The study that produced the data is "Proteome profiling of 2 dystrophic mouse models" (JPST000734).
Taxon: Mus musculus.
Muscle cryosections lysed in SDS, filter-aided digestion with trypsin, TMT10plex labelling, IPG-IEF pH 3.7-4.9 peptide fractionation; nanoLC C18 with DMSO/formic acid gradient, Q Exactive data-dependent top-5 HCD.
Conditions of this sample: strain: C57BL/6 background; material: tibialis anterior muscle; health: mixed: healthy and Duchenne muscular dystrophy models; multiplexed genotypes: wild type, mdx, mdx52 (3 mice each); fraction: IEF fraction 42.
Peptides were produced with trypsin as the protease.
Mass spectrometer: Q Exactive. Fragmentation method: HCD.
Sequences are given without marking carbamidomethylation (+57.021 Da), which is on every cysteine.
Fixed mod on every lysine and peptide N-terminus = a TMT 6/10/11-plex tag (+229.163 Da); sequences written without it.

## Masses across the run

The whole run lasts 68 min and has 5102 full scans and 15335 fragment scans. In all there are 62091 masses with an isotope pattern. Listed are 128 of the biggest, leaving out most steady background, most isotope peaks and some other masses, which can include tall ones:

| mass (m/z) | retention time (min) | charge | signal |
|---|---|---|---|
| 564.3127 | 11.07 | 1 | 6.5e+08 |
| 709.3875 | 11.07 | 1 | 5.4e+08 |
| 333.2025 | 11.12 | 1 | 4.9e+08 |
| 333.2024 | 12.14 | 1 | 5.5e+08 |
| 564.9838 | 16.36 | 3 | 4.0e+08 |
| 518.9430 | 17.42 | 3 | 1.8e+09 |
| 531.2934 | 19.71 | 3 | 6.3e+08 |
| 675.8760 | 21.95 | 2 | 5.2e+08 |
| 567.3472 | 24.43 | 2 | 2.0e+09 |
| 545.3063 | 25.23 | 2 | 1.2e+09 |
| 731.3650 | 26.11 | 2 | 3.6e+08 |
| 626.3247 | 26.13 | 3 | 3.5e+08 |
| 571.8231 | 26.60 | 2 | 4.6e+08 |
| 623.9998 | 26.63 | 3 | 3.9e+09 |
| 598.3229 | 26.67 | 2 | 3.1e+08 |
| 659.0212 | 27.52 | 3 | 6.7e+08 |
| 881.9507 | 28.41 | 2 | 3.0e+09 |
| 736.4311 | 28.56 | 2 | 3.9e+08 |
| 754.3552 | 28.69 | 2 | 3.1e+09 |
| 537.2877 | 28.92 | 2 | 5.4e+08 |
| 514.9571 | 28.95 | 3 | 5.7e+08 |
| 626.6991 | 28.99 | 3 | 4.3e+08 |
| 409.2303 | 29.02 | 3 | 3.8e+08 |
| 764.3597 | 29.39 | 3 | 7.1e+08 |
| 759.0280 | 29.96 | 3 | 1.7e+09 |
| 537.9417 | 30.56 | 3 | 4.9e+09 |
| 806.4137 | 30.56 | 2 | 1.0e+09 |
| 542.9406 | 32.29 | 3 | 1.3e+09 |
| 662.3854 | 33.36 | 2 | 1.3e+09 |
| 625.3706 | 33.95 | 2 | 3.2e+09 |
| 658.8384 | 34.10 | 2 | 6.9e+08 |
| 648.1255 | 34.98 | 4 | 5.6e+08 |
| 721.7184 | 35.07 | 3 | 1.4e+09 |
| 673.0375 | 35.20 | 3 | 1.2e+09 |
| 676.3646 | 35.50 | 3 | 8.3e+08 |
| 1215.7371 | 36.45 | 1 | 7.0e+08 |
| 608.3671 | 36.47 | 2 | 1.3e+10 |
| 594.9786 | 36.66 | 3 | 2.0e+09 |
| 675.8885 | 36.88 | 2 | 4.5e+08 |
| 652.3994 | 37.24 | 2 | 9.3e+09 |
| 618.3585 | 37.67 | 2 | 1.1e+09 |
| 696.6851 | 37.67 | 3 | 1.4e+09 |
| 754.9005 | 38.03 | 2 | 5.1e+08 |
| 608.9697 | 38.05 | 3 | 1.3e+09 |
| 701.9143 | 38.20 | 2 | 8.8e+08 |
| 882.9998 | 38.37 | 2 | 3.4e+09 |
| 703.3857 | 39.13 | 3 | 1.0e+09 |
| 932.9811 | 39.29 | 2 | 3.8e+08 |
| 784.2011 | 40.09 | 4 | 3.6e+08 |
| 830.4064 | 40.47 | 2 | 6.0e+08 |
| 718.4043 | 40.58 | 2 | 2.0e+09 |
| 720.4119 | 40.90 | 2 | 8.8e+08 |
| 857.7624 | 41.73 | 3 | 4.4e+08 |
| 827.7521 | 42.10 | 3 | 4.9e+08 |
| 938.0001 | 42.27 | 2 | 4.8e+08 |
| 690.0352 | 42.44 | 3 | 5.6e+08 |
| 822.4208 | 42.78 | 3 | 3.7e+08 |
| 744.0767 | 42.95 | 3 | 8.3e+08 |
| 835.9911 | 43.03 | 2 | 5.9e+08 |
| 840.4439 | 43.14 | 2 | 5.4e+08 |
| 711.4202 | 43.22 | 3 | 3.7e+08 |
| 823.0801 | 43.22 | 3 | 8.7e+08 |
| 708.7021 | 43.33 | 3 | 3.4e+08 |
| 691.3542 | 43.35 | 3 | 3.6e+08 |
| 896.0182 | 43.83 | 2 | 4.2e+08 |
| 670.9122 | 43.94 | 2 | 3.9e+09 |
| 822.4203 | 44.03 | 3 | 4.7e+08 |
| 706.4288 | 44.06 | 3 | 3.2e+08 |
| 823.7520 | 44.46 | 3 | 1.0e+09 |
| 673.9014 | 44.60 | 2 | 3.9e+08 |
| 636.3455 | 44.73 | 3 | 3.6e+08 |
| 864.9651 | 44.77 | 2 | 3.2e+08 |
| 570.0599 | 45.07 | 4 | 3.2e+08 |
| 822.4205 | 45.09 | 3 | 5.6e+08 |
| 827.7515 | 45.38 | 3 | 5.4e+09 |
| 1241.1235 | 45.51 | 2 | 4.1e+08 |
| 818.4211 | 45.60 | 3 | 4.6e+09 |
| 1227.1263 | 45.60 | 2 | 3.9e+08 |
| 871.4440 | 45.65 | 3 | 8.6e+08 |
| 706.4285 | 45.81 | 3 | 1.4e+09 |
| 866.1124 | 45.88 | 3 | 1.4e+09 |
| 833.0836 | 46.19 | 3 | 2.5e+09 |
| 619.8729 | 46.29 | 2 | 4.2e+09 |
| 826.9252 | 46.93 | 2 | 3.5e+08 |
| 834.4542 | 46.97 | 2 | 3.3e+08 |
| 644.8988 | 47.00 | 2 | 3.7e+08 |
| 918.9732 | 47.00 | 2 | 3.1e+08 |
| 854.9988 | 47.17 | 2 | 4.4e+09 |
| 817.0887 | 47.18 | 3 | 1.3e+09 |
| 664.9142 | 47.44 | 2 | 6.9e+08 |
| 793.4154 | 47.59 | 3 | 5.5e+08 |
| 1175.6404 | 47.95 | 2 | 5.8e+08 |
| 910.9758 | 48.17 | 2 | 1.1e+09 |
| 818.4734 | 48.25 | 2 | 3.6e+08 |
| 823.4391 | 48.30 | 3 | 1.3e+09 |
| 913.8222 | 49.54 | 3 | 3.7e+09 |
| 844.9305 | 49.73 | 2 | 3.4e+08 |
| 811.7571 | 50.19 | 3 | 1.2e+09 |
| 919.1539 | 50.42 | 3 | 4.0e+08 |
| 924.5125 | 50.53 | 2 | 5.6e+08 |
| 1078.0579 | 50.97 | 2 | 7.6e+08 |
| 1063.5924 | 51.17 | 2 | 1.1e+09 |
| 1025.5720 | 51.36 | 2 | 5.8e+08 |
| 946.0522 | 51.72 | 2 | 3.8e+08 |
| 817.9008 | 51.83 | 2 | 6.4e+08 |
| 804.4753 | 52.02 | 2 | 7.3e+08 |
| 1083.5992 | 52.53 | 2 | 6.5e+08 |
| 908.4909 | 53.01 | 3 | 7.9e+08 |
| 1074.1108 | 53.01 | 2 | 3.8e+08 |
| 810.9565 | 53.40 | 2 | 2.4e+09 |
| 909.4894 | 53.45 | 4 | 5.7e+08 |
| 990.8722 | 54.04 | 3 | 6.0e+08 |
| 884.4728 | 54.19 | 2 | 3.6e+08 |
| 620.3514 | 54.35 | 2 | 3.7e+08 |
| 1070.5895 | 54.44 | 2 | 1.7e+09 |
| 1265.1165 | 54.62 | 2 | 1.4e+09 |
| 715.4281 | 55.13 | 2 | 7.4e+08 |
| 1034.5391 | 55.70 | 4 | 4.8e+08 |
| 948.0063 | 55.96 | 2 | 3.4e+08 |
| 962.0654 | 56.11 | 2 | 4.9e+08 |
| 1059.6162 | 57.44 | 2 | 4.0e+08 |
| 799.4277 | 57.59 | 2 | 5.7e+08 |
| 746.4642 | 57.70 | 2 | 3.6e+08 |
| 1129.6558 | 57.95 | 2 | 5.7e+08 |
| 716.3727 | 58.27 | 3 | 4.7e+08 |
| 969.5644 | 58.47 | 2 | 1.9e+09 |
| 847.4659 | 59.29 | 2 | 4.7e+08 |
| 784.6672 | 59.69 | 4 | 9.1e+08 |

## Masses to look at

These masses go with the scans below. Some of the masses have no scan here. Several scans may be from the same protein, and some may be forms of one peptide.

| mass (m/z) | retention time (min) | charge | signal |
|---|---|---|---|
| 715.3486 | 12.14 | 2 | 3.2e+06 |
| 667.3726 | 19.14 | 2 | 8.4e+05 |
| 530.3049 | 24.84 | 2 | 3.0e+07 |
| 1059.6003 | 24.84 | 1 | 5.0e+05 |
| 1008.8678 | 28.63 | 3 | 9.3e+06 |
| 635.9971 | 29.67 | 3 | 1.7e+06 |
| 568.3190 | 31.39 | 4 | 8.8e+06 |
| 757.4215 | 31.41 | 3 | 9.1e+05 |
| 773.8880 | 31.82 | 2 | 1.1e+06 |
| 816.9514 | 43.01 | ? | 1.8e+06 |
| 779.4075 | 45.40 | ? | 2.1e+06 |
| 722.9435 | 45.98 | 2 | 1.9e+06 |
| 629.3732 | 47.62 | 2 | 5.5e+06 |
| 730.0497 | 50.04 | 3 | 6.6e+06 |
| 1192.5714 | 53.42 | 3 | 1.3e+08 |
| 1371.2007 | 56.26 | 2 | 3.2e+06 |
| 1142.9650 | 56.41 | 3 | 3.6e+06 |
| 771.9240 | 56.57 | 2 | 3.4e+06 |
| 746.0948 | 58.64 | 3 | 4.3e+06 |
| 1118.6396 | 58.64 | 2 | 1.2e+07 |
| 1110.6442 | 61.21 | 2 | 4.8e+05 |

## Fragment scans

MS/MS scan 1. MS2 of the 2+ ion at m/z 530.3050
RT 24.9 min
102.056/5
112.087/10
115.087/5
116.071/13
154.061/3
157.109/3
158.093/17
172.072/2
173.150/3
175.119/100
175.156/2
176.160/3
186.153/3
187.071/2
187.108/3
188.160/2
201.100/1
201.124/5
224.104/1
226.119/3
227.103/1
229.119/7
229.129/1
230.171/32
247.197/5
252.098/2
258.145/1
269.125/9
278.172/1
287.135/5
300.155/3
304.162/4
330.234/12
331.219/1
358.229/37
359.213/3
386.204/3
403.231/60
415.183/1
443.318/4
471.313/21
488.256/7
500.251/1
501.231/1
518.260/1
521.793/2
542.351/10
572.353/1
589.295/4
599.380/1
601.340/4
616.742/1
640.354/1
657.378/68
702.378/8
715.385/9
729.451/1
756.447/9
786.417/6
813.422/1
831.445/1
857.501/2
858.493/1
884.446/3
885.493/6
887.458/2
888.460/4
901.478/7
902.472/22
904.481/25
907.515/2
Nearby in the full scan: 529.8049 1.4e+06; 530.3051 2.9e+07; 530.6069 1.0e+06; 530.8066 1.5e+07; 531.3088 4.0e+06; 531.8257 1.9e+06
Matched peaks:
m/z 102.056: imm E
m/z 112.087: imm R-NH3
m/z 157.109: y1-H2O
m/z 158.093: y1-NH3
m/z 175.119: y1
m/z 187.071: internal AD
m/z 201.124: internal VE-CO
m/z 229.119: internal VE
m/z 230.171: intact tag
m/z 287.135: y2-NH3
m/z 300.155: internal IAD
m/z 304.162: y2
m/z 330.234: a1
m/z 358.229: b1
m/z 386.204: y3-NH3
m/z 403.231: y3
m/z 415.183: internal ADVE
m/z 443.318: a2
m/z 471.313: b2
m/z 500.251: y4-H2O
m/z 501.231: y4-NH3
m/z 518.260: y4
m/z 521.793: parent-NH3++
m/z 542.351: b3
m/z 589.295: y5
m/z 640.354: b4-NH3
m/z 657.378: b4
m/z 702.378: y6
m/z 756.447: b5
m/z 885.493: b6
Peptide: QIADVER (confidence 99%)

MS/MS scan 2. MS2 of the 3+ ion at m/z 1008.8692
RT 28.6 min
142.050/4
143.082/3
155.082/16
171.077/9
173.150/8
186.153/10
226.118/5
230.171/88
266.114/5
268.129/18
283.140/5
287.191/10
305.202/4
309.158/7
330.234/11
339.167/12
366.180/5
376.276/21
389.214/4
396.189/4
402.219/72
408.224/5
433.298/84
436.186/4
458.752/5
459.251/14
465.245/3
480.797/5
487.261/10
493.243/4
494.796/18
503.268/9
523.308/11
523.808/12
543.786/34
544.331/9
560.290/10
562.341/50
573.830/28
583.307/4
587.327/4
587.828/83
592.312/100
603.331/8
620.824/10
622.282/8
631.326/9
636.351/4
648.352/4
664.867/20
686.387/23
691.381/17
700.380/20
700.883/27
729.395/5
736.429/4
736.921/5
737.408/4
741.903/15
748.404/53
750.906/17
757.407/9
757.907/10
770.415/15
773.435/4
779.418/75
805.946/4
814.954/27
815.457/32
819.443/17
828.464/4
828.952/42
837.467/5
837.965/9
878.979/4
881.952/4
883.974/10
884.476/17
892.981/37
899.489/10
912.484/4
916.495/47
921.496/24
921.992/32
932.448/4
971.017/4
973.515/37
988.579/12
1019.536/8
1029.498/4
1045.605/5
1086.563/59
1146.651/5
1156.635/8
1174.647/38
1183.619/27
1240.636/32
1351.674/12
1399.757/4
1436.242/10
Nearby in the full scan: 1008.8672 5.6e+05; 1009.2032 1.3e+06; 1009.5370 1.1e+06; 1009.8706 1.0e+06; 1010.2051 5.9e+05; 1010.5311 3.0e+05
Matched peaks:
m/z 143.082: internal P[+15.9949]G-CO
m/z 155.082: internal PG
m/z 171.077: internal P[+15.9949]G
m/z 226.118: internal PGA
m/z 230.171: intact tag
m/z 268.129: internal GPP[+15.9949]
m/z 283.140: internal QGP
m/z 287.191: b1
m/z 339.167: internal P[+15.9949]GPA
m/z 376.276: y1
m/z 396.189: internal QGPP[+15.9949]
m/z 402.219: b2
m/z 433.298: y2
m/z 458.752: y7++
m/z 487.261: y8++
m/z 493.243: internal PP[+15.9949]GPAG
m/z 494.796: b6++
m/z 503.268: b3
m/z 523.308: b7++
m/z 523.808: b7++ M+1
m/z 543.786: y9++
m/z 544.331: y3-H2O
m/z 560.290: b4
m/z 562.341: y3
m/z 583.307: y10-H2O++
m/z 587.828: b8++
m/z 592.312: y10++
m/z 603.331: a5
m/z 620.824: y11++
m/z 631.326: b5
m/z 636.351: b9++
m/z 664.867: b10++
m/z 691.381: y4
m/z 700.380: b11++
m/z 700.883: b11++ M+1
m/z 741.903: b12-H2O++
m/z 748.404: y5
m/z 750.906: b12++
m/z 770.415: b13-H2O++
m/z 779.418: b13++
m/z 819.443: y6
m/z 828.952: b14++
m/z 883.974: b15-H2O++
m/z 884.476: b15-NH3++
m/z 892.981: b15++
m/z 912.484: b16-H2O++
m/z 916.495: y7
m/z 921.496: b16++
m/z 921.992: b16++ M+1
m/z 973.515: y8
m/z 988.579: b6
m/z 1045.605: b7
m/z 1086.563: y9
m/z 1146.651: a8
m/z 1156.635: b8-H2O
m/z 1174.647: b8
m/z 1183.619: y10
m/z 1240.636: y11
m/z 1351.674: y12-NH3
m/z 1399.757: b11
Peptide: GDTGAKGEPGATGVQGPP[+15.9949]GPAGEEGK (confidence 90%)

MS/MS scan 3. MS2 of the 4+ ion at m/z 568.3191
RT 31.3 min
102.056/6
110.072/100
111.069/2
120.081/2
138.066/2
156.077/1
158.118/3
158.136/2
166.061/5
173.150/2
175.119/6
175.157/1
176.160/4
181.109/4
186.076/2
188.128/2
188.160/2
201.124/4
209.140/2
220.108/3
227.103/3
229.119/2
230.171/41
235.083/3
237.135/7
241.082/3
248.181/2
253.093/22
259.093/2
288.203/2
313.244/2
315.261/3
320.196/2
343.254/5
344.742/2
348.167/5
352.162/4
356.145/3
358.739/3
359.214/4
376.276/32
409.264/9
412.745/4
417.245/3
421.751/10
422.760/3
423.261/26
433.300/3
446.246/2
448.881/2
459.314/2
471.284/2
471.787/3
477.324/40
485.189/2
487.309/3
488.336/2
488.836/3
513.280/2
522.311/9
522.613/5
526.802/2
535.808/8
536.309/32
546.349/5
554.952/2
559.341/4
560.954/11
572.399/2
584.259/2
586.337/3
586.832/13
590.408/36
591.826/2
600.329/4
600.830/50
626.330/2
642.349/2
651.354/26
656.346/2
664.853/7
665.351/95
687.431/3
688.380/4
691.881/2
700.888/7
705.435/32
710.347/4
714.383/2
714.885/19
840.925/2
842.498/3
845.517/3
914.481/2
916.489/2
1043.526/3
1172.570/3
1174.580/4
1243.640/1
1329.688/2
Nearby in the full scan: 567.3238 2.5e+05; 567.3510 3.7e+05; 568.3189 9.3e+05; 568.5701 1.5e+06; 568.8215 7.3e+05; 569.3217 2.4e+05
Matched peaks:
m/z 102.056: imm E
m/z 110.072: imm H
m/z 201.124: internal EV-CO
m/z 209.140: internal VH-CO
m/z 227.103: internal EP
m/z 229.119: internal EV
m/z 230.171: intact tag
m/z 237.135: internal VH
m/z 241.082: internal EE-H2O
m/z 253.093: internal HD
m/z 259.093: internal EE
m/z 352.162: internal VHD
m/z 356.145: internal EPE
m/z 358.739: b2++
m/z 359.214: b1
m/z 376.276: y1
m/z 412.745: y5-H2O++
m/z 421.751: y5++
m/z 423.261: b3++
m/z 459.314: y2-H2O
m/z 471.284: y6++
m/z 471.787: b4++
m/z 477.324: y2
m/z 485.189: internal EPEE
m/z 487.309: internal KE
m/z 522.613: b9+++
m/z 526.802: y7-H2O++
m/z 535.808: y7++
m/z 536.309: b5++
m/z 560.954: b10+++
m/z 572.399: y3-H2O
m/z 584.259: internal PEEEV
m/z 590.408: y3
m/z 591.826: b6-H2O++
m/z 600.329: y8++
m/z 600.830: b6++
m/z 656.346: b7-H2O++
m/z 664.853: y9++
m/z 665.351: b7++
m/z 687.431: y4-H2O
m/z 705.435: y4
m/z 714.885: b8++
m/z 840.925: b10++
m/z 842.498: y5
m/z 845.517: b3
m/z 1329.688: b7
Peptide: EKEPEEEVHDLTK (confidence 99%)

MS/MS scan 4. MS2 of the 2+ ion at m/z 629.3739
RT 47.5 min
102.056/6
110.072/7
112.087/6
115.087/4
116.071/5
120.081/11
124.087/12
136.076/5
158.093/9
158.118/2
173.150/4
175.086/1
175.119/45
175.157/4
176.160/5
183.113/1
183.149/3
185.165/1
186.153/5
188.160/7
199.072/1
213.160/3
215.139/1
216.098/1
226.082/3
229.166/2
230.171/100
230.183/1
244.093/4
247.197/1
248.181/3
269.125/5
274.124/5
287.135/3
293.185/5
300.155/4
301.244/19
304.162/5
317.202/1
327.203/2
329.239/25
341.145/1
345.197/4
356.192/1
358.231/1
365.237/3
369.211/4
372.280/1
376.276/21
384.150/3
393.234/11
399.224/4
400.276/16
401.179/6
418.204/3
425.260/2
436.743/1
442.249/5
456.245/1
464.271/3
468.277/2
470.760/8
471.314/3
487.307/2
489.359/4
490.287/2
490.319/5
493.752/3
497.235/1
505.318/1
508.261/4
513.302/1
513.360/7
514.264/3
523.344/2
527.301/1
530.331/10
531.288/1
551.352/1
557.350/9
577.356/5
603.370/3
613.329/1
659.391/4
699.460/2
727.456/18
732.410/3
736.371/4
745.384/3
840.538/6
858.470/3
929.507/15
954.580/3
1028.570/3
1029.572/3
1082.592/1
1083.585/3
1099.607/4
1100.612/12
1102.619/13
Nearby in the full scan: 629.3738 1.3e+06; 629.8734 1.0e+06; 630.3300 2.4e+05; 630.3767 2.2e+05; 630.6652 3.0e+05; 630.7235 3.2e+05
Matched peaks:
m/z 102.056: imm E
m/z 112.087: imm R-NH3
m/z 158.093: y1-NH3
m/z 175.119: y1
m/z 230.171: intact tag
m/z 287.135: y2-NH3
m/z 300.155: internal ALD
m/z 301.244: a1
m/z 304.162: y2
m/z 327.203: internal VLN
m/z 329.239: b1
m/z 372.280: a2
m/z 399.224: internal ALDV
m/z 400.276: b2
m/z 401.179: y3-NH3
m/z 418.204: y3
m/z 456.245: internal VLNE
m/z 513.360: b3
m/z 514.264: y4-NH3
m/z 531.288: y4
m/z 613.329: y5-NH3
m/z 699.460: a5
m/z 727.456: b5
m/z 745.384: y6
m/z 840.538: b6
m/z 858.470: y7
m/z 929.507: y8
m/z 954.580: b7
Peptide: VALDVLNER (confidence 99%)

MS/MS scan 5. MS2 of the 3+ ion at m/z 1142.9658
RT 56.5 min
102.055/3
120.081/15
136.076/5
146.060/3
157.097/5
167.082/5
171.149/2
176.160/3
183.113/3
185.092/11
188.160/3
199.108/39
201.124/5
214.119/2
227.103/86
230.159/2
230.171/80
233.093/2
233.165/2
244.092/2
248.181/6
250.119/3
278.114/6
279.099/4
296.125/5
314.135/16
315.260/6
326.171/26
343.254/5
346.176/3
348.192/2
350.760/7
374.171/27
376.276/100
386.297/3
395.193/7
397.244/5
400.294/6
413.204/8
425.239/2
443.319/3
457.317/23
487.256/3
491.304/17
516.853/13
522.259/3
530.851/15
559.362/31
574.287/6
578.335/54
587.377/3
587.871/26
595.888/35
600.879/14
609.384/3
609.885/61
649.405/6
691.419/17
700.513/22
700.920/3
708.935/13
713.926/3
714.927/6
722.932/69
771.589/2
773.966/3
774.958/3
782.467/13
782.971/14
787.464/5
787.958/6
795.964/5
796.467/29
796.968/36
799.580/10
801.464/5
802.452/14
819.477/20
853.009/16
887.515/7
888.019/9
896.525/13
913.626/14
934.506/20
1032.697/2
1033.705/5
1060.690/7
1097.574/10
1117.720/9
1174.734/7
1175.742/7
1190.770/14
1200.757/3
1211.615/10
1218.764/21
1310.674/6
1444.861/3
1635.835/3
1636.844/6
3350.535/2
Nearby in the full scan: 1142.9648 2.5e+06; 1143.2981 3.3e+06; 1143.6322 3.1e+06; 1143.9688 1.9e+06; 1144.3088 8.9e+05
Matched peaks:
m/z 102.055: imm E
m/z 120.081: imm F
m/z 136.076: imm Y
m/z 157.097: internal SP-CO
m/z 167.082: internal SP-H2O
m/z 183.113: internal LS-H2O
m/z 185.092: internal SP
m/z 199.108: internal TP
m/z 201.124: internal LS
m/z 214.119: internal VN
m/z 227.103: internal PE
m/z 230.171: intact tag
m/z 244.092: internal DQ
m/z 250.119: internal NY-CO
m/z 278.114: internal NY
m/z 279.099: internal YD
m/z 296.125: internal SPE-H2O
m/z 314.135: internal SPE
m/z 315.260: a1
m/z 326.171: internal PEV
m/z 343.254: b1
m/z 348.192: internal FLS
m/z 350.760: b2++
m/z 374.171: internal PEF
m/z 376.276: y1
m/z 400.294: b3++
m/z 413.204: internal SPEV
m/z 425.239: internal PEVV
m/z 457.317: b4++
m/z 487.256: internal PEFL
m/z 491.304: y2
m/z 530.851: b5++
m/z 559.362: b6++
m/z 574.287: internal PEFLS
m/z 578.335: y3
m/z 600.879: b7-H2O++
m/z 609.885: b7++
m/z 649.405: b8-H2O++
m/z 691.419: y4
m/z 700.513: b2
m/z 713.926: b9-H2O++
m/z 722.932: b9++
m/z 771.589: a3
m/z 787.464: b10-H2O++
m/z 787.958: b10-NH3++
m/z 796.467: b10++
m/z 796.968: b10++ M+1
m/z 799.580: b3
m/z 801.464: y5-H2O
m/z 802.452: y5-NH3
m/z 819.477: y5
m/z 853.009: b11++
m/z 887.515: b12-H2O++
m/z 888.019: b12-NH3++
m/z 896.525: b12++
m/z 913.626: b4
m/z 934.506: y6
m/z 1032.697: a5
m/z 1060.690: b5
m/z 1097.574: y7
m/z 1117.720: b6
m/z 1190.770: a7
m/z 1200.757: b7-H2O
m/z 1211.615: y8
m/z 1218.764: b7
m/z 1310.674: y9
m/z 1444.861: b9
m/z 1635.835: y12
Peptide: LKVNFGTPEFLSPEVVNYDQISDK (confidence 99%)

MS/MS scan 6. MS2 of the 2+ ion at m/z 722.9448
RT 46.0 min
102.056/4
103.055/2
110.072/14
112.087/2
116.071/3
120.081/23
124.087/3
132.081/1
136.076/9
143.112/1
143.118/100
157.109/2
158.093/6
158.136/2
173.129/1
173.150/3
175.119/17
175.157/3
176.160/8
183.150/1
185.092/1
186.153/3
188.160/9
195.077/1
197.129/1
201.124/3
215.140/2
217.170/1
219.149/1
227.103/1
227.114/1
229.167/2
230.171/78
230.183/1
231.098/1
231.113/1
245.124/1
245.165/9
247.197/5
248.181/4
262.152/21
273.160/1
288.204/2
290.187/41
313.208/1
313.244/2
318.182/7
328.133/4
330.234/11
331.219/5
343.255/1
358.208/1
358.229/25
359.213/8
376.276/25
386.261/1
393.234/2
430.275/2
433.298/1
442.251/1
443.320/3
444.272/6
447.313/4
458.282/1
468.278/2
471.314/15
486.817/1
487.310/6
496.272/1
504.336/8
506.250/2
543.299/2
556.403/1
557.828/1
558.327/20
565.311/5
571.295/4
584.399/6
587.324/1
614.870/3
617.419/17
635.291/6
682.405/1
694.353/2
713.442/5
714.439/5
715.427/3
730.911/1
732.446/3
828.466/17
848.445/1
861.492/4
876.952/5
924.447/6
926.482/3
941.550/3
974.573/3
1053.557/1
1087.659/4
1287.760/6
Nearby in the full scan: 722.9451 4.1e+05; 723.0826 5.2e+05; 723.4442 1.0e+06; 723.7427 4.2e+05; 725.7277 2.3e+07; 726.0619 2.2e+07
Matched peaks:
m/z 102.056: imm E
m/z 230.171: intact tag
m/z 330.234: a1
m/z 358.229: b1
m/z 376.276: y1
m/z 443.320: a2
m/z 471.314: b2
m/z 487.310: y2-NH3
m/z 504.336: y2
m/z 556.403: a3
m/z 584.399: b3
m/z 617.419: y3
m/z 713.442: b4
m/z 714.439: y4-H2O
m/z 715.427: y4-NH3
m/z 732.446: y4
m/z 828.466: b5
m/z 861.492: y5
m/z 941.550: b6
m/z 974.573: y6
m/z 1087.659: y7
Peptide: QLLEDIQK (confidence 99%)

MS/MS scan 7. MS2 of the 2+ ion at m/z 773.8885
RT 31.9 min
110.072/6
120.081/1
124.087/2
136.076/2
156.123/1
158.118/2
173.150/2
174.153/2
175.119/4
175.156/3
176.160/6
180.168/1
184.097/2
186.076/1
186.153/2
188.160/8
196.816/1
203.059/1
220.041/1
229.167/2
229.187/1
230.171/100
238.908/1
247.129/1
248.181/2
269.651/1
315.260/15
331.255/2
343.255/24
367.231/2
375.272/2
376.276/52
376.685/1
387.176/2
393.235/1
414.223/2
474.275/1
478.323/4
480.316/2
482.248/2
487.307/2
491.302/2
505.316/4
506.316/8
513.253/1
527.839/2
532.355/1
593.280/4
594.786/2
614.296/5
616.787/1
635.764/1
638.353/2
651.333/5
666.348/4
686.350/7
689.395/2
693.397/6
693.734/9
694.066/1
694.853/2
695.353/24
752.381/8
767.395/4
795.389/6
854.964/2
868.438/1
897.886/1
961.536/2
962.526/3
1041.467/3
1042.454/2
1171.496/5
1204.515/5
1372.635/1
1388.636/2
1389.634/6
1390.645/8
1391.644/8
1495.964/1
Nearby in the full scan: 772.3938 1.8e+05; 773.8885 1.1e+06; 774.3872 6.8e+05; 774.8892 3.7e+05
Matched peaks:
m/z 136.076: imm Y
m/z 230.171: intact tag
m/z 315.260: a1
m/z 343.255: b1
m/z 376.276: y1
m/z 474.275: y2-NH3
m/z 478.323: a2
m/z 491.302: y2
m/z 506.316: b2
m/z 638.353: a3
m/z 651.333: y3
m/z 666.348: b3
m/z 752.381: y4
m/z 767.395: a4
m/z 795.389: b4
m/z 1171.496: b7
m/z 1204.515: y7
Peptide: LYCETCDK (confidence 99%)

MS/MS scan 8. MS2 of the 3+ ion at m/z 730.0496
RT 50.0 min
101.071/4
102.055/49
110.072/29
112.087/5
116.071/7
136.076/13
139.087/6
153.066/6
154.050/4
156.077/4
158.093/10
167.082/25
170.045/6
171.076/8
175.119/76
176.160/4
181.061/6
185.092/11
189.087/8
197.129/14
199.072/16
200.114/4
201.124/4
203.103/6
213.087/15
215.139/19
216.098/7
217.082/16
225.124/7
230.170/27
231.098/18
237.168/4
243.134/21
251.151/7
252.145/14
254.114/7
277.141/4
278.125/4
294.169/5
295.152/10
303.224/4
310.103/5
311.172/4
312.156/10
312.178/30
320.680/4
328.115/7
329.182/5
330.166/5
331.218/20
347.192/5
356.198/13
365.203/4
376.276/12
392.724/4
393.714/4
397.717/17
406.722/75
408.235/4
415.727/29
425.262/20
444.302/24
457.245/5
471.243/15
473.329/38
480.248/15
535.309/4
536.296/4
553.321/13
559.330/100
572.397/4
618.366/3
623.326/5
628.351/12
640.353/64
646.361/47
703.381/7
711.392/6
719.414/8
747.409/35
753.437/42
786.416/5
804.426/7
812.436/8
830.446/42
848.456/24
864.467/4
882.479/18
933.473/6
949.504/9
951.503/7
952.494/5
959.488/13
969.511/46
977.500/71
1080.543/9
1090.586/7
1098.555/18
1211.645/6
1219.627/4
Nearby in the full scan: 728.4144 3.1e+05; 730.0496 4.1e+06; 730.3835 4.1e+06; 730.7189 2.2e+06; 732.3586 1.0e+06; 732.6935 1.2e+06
Matched peaks:
m/z 101.071: imm Q
m/z 102.055: imm E
m/z 110.072: imm H
m/z 112.087: imm R-NH3
m/z 158.093: y1-NH3
m/z 171.076: internal ST-H2O
m/z 175.119: y1
m/z 185.092: internal TT-H2O
m/z 189.087: internal ST
m/z 199.072: internal ES-H2O
m/z 201.124: internal LS
m/z 203.103: internal TT
m/z 213.087: internal TE-H2O
m/z 215.139: internal EL-CO
m/z 216.098: internal SQ
m/z 217.082: internal ES
m/z 225.124: internal EL-H2O
m/z 230.170: intact tag
m/z 231.098: internal TE
m/z 243.134: internal EL
m/z 251.151: internal LH
m/z 294.169: y2-H2O
m/z 295.152: y2-NH3
m/z 303.224: a1
m/z 311.172: internal LSQ-H2O
m/z 312.156: internal LES-H2O
m/z 312.178: y2
m/z 320.680: y5++
m/z 329.182: internal LSQ
m/z 330.166: internal LES
m/z 331.218: b1
m/z 408.235: y3-NH3
m/z 425.262: y3
m/z 444.302: b2
m/z 535.309: y4-H2O
m/z 536.296: y4-NH3
m/z 553.321: y4
m/z 559.330: b3
m/z 618.366: a4
m/z 623.326: y5-NH3
m/z 628.351: b4-H2O
m/z 640.353: y5
m/z 646.361: b4
m/z 719.414: a5
m/z 747.409: b5
m/z 753.437: y6
m/z 830.446: b6-H2O
m/z 848.456: b6
m/z 864.467: y7-H2O
m/z 882.479: y7
m/z 949.504: a7
m/z 951.503: y8-H2O
m/z 952.494: y8-NH3
m/z 959.488: b7-H2O
m/z 969.511: y8
m/z 977.500: b7
m/z 1080.543: y9-H2O
m/z 1090.586: b8
m/z 1098.555: y9
m/z 1211.645: y10
m/z 1219.627: b9
Peptide: TLDSTTELESELSQLHR (confidence 99%)

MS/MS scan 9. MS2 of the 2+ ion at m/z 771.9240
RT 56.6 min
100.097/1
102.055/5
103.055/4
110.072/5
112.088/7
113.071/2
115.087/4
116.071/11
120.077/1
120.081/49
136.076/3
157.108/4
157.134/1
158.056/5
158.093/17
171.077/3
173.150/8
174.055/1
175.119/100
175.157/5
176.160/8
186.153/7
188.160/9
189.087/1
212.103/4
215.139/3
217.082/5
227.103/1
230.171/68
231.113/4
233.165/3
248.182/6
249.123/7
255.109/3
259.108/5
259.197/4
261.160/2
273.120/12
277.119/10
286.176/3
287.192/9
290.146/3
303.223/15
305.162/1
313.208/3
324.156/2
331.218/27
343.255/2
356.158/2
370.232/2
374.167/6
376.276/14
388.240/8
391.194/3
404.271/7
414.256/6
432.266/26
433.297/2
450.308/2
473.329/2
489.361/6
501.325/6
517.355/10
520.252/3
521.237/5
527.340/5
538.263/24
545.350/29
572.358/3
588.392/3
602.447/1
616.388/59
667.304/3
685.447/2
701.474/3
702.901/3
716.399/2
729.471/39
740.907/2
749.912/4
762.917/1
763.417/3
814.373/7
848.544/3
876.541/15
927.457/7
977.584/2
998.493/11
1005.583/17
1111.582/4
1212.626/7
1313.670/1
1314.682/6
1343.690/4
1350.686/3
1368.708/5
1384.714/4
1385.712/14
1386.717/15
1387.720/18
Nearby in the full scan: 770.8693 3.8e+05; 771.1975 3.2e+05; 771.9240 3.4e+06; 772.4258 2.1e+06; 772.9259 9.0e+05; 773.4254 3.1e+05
Matched peaks:
m/z 102.055: imm E
m/z 112.088: imm R-NH3
m/z 120.081: imm F
m/z 157.108: y1-H2O
m/z 158.093: y1-NH3
m/z 175.119: y1
m/z 189.087: internal TD-CO
m/z 215.139: internal TL
m/z 217.082: internal TD
m/z 230.171: intact tag
m/z 231.113: internal FT-H2O
m/z 233.165: internal LF-CO
m/z 249.123: internal FT
m/z 259.108: internal FE-H2O
m/z 261.160: internal LF
m/z 273.120: y2-NH3
m/z 277.119: internal FE
m/z 286.176: internal TLA
m/z 290.146: y2
m/z 303.223: a1
m/z 331.218: b1
m/z 374.167: y3-NH3
m/z 391.194: y3
m/z 404.271: a2
m/z 414.256: b2-H2O
m/z 432.266: b2
m/z 517.355: a3
m/z 520.252: y4-H2O
m/z 521.237: y4-NH3
m/z 527.340: b3-H2O
m/z 538.263: y4
m/z 545.350: b3
m/z 588.392: a4
m/z 616.388: b4
m/z 667.304: y5
m/z 701.474: a5
m/z 729.471: b5
m/z 762.917: parent-H2O++
m/z 763.417: parent-NH3++
m/z 814.373: y6
m/z 848.544: a6
m/z 876.541: b6
m/z 927.457: y7
m/z 977.584: a7
m/z 998.493: y8
m/z 1005.583: b7
m/z 1111.582: y9
m/z 1212.626: y10
Peptide: TTLALFEFTDR (confidence 99%)

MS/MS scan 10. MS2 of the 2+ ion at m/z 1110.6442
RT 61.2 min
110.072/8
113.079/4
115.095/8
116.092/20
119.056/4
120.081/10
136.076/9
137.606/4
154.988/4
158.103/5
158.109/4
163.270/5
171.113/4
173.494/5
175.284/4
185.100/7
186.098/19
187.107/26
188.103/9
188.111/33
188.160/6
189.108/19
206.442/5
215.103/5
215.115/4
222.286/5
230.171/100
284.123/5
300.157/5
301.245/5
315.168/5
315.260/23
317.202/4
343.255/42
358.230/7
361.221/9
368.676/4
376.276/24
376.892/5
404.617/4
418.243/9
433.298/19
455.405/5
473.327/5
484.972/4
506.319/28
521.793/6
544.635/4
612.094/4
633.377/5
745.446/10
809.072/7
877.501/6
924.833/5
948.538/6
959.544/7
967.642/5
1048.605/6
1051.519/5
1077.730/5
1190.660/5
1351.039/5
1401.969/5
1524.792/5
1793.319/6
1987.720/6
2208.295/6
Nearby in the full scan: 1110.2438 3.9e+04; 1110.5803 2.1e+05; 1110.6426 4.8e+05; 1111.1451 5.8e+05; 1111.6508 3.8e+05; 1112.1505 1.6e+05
Matched peaks:
m/z 136.076: imm Y
m/z 230.171: intact tag
m/z 315.260: a1
m/z 343.255: b1
m/z 376.276: y1
m/z 433.298: y2
m/z 506.319: b2
m/z 633.377: y4
m/z 745.446: b5
m/z 877.501: y6
m/z 948.538: y7
m/z 959.544: b7
Peptide: LYPAAVDTIVAIMAEGK (confidence 99%)

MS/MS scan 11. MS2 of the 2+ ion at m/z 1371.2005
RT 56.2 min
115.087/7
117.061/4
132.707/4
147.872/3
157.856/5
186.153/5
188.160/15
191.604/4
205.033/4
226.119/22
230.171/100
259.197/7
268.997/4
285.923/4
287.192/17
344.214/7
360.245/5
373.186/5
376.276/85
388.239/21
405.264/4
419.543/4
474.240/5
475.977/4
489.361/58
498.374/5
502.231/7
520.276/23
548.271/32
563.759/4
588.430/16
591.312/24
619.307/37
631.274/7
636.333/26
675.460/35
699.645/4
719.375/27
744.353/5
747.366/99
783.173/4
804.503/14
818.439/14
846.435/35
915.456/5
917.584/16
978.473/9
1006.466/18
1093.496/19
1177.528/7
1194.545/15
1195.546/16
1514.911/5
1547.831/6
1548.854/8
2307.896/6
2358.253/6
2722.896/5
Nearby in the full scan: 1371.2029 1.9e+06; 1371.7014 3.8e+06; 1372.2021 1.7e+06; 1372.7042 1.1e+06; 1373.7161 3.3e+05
Matched peaks:
m/z 226.119: internal PQ
m/z 230.171: intact tag
m/z 259.197: a1
m/z 287.192: b1
m/z 360.245: a2
m/z 373.186: internal PQF
m/z 376.276: y1
m/z 388.239: b2
m/z 489.361: y2
m/z 502.231: internal PQFE
m/z 520.276: a3
m/z 548.271: b3
m/z 588.430: y3
m/z 591.312: a4
m/z 619.307: b4
m/z 631.274: internal PQFEE
m/z 675.460: y4
m/z 719.375: a5
m/z 744.353: internal PQFEEL
m/z 747.366: b5
m/z 804.503: y5
m/z 818.439: a6
m/z 846.435: b6
m/z 917.584: y6
m/z 978.473: a7
m/z 1006.466: b7
m/z 1093.496: b8
m/z 1177.528: b9-NH3
m/z 1194.545: b9
m/z 1195.546: b9 M+1
Peptide: GTCAQVCSTPQFEELESVLK (confidence 99%)

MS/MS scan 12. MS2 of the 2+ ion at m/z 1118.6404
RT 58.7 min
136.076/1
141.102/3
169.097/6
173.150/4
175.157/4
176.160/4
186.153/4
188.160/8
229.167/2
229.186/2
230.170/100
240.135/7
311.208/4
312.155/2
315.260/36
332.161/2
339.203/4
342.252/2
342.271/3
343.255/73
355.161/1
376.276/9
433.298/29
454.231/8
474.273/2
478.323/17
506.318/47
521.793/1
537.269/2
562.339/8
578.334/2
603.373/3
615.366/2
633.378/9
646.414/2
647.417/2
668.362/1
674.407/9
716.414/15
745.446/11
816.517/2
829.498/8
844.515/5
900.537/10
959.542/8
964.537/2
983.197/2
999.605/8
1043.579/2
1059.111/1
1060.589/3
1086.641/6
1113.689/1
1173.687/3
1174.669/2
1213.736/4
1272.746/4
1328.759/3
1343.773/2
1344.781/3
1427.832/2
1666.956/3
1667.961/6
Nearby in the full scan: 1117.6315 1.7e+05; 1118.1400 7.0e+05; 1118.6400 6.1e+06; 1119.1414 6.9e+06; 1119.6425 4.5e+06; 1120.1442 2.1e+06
Against scan 10, this peptide measures about 15.99 Da heavier. Shared peaks include that scan's b1, b2, b5, b7, y1, y2 and y4. Moved by the same mass: scan 10's y7 to 964.537.
Matched peaks:
m/z 136.076: imm Y
m/z 141.102: internal PA-CO
m/z 169.097: internal PA
m/z 230.170: intact tag
m/z 240.135: internal PAA
m/z 315.260: a1
m/z 332.161: internal YPA
m/z 339.203: internal PAAV
m/z 343.255: b1
m/z 376.276: y1
m/z 433.298: y2
m/z 454.231: internal PAAVD
m/z 478.323: a2
m/z 506.318: b2
m/z 562.339: y3
m/z 603.373: b3
m/z 615.366: y4-H2O
m/z 633.378: y4
m/z 646.414: a4
m/z 674.407: b4
m/z 716.414: y5-CH4SO
m/z 745.446: b5
m/z 816.517: a6
m/z 829.498: y6-CH4SO
m/z 844.515: b6
m/z 900.537: y7-CH4SO
m/z 959.542: b7
m/z 964.537: y7
m/z 999.605: y8-CH4SO
m/z 1060.589: b8
m/z 1086.641: parent-CH4SO++
m/z 1213.736: y10-CH4SO
m/z 1272.746: b10
m/z 1328.759: y11-CH4SO
m/z 1343.773: b11
m/z 1344.781: b11 M+1
m/z 1427.832: y12-CH4SO
m/z 1666.956: y15-CH4SO
m/z 1667.961: y15-CH4SO M+1
Peptide: LYPAAVDTIVAIM[+15.9949]AEGK (confidence 99%)

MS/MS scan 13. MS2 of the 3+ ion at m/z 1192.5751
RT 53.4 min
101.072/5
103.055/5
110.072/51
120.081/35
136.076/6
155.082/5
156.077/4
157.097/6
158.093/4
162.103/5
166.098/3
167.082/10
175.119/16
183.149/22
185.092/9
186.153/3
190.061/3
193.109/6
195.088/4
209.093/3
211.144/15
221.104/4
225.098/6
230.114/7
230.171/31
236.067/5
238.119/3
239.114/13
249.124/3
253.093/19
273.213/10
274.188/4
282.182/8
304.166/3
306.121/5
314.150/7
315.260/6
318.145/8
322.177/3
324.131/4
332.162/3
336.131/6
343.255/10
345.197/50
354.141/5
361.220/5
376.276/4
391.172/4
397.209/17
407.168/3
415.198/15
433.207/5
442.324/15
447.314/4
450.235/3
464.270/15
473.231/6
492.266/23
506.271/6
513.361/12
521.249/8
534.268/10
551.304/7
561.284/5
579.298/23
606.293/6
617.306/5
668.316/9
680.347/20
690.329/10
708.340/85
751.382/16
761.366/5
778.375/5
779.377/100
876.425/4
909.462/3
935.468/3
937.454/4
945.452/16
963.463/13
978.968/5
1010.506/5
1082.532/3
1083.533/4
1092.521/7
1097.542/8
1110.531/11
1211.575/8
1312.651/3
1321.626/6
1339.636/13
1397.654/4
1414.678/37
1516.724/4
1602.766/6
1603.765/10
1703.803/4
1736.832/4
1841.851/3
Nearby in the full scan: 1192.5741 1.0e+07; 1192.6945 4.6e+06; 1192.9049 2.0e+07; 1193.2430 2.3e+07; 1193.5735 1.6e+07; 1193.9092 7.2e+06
Matched peaks:
m/z 101.072: imm Q
m/z 110.072: imm H
m/z 120.081: imm F
m/z 136.076: imm Y
m/z 155.082: internal PG
m/z 157.097: internal PS-CO
m/z 158.093: y1-NH3
m/z 167.082: internal PS-H2O
m/z 175.119: y1
m/z 183.149: internal PL-CO
m/z 185.092: internal PS
m/z 211.144: internal PL
m/z 221.104: internal HT-H2O
m/z 225.098: internal DH-CO
m/z 230.114: internal TQ
m/z 230.171: intact tag
m/z 239.114: internal HT
m/z 249.124: internal FT
m/z 253.093: internal DH
m/z 274.188: y2
m/z 282.182: internal PLA
m/z 314.150: internal PSF-H2O
m/z 318.145: internal PGY
m/z 324.131: internal ADH
m/z 332.162: internal PSF
m/z 336.131: internal DHT-H2O
m/z 345.197: b1
m/z 354.141: internal DHT
m/z 361.220: y3
m/z 397.209: internal PLAD
m/z 433.207: internal PSFT
m/z 464.270: a2
m/z 492.266: b2
m/z 521.249: y4
m/z 534.268: internal PLADH
m/z 551.304: a3
m/z 561.284: b3-H2O
m/z 579.298: b3
m/z 668.316: y5
m/z 680.347: a4
m/z 690.329: b4-H2O
m/z 708.340: b4
m/z 751.382: a5
m/z 761.366: b5-H2O
m/z 779.377: b5
m/z 876.425: b6
m/z 909.462: y7
m/z 935.468: a7
m/z 945.452: b7-H2O
m/z 963.463: b7
m/z 978.968: b16-NH3++
m/z 1010.506: y8
m/z 1082.532: a8
m/z 1083.533: a8 M+1
m/z 1092.521: b8-H2O
m/z 1097.542: y9
m/z 1110.531: b8
m/z 1211.575: b9
m/z 1321.626: b10-H2O
m/z 1339.636: b10
m/z 1397.654: y12-NH3
m/z 1414.678: y12
m/z 1602.766: y14
m/z 1603.765: y14 M+1
m/z 1703.803: y15
Peptide: DFSEAPSFTQPLADHTSTPGYSTQLFCSVR (confidence 99%)

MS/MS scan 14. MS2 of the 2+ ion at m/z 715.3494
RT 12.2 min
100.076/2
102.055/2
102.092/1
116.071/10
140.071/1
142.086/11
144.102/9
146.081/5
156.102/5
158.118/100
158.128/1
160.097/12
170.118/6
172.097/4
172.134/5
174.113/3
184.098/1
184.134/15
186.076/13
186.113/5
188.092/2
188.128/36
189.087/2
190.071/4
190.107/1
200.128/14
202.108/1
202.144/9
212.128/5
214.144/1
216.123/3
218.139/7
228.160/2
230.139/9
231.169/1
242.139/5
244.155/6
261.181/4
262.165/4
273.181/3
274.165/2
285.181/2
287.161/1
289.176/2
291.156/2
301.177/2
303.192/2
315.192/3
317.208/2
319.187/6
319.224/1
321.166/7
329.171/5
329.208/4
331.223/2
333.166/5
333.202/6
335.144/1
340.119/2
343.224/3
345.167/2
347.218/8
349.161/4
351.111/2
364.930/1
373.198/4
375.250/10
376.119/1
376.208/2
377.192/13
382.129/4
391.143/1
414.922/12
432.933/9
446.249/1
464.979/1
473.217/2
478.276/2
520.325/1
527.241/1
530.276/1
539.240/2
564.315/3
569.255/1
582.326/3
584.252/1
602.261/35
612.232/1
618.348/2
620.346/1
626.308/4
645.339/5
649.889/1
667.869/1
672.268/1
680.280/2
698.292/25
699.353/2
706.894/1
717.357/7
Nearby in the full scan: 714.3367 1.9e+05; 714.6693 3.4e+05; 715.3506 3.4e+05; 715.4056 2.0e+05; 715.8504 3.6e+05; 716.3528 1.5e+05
Matched peaks: none
Peptide: not identified

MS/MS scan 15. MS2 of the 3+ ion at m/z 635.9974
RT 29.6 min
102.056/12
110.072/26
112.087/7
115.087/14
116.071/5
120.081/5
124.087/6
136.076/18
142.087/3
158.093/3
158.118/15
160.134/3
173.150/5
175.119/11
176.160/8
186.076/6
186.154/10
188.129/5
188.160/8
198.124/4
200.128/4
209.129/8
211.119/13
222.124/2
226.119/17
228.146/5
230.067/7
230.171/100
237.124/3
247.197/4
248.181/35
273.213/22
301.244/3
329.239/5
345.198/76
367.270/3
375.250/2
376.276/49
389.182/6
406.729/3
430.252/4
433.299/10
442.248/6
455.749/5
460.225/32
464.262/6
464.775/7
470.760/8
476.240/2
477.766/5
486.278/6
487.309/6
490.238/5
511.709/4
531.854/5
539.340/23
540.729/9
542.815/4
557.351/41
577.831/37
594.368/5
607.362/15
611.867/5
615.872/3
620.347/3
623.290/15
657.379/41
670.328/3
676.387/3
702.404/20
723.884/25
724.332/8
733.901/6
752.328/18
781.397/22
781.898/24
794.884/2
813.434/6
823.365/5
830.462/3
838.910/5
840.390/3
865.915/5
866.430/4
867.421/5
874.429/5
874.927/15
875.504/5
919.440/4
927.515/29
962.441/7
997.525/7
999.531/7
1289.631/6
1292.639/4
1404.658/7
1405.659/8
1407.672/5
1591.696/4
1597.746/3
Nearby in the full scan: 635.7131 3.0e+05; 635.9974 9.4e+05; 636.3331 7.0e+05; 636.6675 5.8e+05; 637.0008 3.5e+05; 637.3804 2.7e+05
Matched peaks:
m/z 102.056: imm E
m/z 112.087: imm R-NH3
m/z 136.076: imm Y
m/z 230.171: intact tag
m/z 345.198: b1
m/z 376.276: y1
m/z 389.182: internal PQY
m/z 455.749: y5-NH3++
m/z 460.225: b2
m/z 464.262: y5++
m/z 490.238: b6++
m/z 539.340: y2
m/z 577.831: y7++
m/z 623.290: b3
m/z 702.404: y3
m/z 723.884: y9++
m/z 724.332: a4
m/z 752.328: b4
m/z 781.397: y10++
m/z 781.898: y10++ M+1
m/z 813.434: y4-NH3
m/z 823.365: b5
m/z 830.462: y4
m/z 927.515: y5
m/z 962.441: b6-NH3
Peptide: N[+0.9840]DYEARPQYYK (confidence 99%)

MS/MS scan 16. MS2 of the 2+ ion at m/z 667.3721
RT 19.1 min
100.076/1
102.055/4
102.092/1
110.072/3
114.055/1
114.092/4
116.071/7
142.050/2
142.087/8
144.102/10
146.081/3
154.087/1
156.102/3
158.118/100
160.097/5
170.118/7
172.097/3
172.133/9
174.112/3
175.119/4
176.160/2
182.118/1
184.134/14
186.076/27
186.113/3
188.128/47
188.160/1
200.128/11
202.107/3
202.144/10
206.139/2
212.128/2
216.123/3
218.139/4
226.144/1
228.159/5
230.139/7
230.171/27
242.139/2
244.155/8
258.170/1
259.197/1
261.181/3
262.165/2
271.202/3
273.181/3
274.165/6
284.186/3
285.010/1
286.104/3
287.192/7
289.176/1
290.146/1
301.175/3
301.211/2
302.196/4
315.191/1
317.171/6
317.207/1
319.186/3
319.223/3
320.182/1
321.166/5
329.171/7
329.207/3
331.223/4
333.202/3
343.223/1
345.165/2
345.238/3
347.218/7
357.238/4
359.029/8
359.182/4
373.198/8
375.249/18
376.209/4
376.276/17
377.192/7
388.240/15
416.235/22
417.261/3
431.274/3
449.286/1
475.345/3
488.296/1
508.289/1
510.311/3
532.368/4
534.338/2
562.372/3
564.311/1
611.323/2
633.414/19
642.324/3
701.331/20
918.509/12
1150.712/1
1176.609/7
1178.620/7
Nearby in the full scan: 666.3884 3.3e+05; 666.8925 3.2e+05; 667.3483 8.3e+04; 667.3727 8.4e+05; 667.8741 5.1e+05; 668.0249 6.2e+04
Matched peaks:
m/z 102.055: imm E
m/z 230.171: intact tag
m/z 259.197: a1
m/z 287.192: b1
m/z 317.207: y4++
m/z 376.276: y1
m/z 388.240: a2
m/z 416.235: b2
m/z 475.345: y2
m/z 532.368: y3
m/z 633.414: y4
m/z 701.331: b5
m/z 918.509: y7
Peptide: GEP[+15.9949]GDTGVK (confidence 70%)

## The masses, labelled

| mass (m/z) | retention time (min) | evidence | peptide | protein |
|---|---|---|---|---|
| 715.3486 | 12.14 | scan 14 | unknown | - |
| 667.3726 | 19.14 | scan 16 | GEP[+15.9949]GDTGVK (uncertain) | Col1a1, if the peptide is right |
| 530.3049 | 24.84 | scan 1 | QIADVER | Diaph1 |
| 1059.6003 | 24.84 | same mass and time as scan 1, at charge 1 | QIADVER | Diaph1 |
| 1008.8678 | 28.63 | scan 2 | GDTGAKGEPGATGVQGPP[+15.9949]GPAGEEGK | Col1a1 |
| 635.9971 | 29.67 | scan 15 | N[+0.9840]DYEARPQYYK | Diaph1 |
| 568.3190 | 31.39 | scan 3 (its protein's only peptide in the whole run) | EKEPEEEVHDLTK | Fermt3 (rests on one peptide) |
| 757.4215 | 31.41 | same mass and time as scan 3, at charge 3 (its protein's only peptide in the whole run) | EKEPEEEVHDLTK | Fermt3 (rests on one peptide) |
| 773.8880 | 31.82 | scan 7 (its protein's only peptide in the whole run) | LYCETCDK | Trim24 (rests on one peptide) |
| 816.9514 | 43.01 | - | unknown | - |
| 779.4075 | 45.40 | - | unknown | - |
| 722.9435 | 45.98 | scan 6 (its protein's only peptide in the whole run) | QLLEDIQK | Cyth4 (rests on one peptide) |
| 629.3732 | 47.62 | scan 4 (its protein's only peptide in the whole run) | VALDVLNER | Pwwp3a (rests on one peptide) |
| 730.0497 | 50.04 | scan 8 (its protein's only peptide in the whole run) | TLDSTTELESELSQLHR | Trip11 (rests on one peptide) |
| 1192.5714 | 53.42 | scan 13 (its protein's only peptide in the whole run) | DFSEAPSFTQPLADHTSTPGYSTQLFCSVR | Mybph (rests on one peptide) |
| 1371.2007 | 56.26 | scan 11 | GTCAQVCSTPQFEELESVLK | Ktn1 |
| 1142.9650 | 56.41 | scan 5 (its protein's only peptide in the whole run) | LKVNFGTPEFLSPEVVNYDQISDK | Mylk2 (rests on one peptide) |
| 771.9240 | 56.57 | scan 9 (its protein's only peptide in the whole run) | TTLALFEFTDR | Cog6 (rests on one peptide) |
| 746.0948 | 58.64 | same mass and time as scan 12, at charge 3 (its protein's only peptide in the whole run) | LYPAAVDTIVAIM[+15.9949]AEGK | Mcts1 (rests on one peptide) |
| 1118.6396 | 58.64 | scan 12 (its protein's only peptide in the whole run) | LYPAAVDTIVAIM[+15.9949]AEGK | Mcts1 (rests on one peptide) |
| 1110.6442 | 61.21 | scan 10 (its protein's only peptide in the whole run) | LYPAAVDTIVAIMAEGK | Mcts1 (rests on one peptide) |

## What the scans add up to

- Scans 1 and 15: 2 peptides of Protein diaphanous homolog 1 (Diaph1, O08808). These scans cover residues 413-423 and 1048-1054 of its 1255 residues.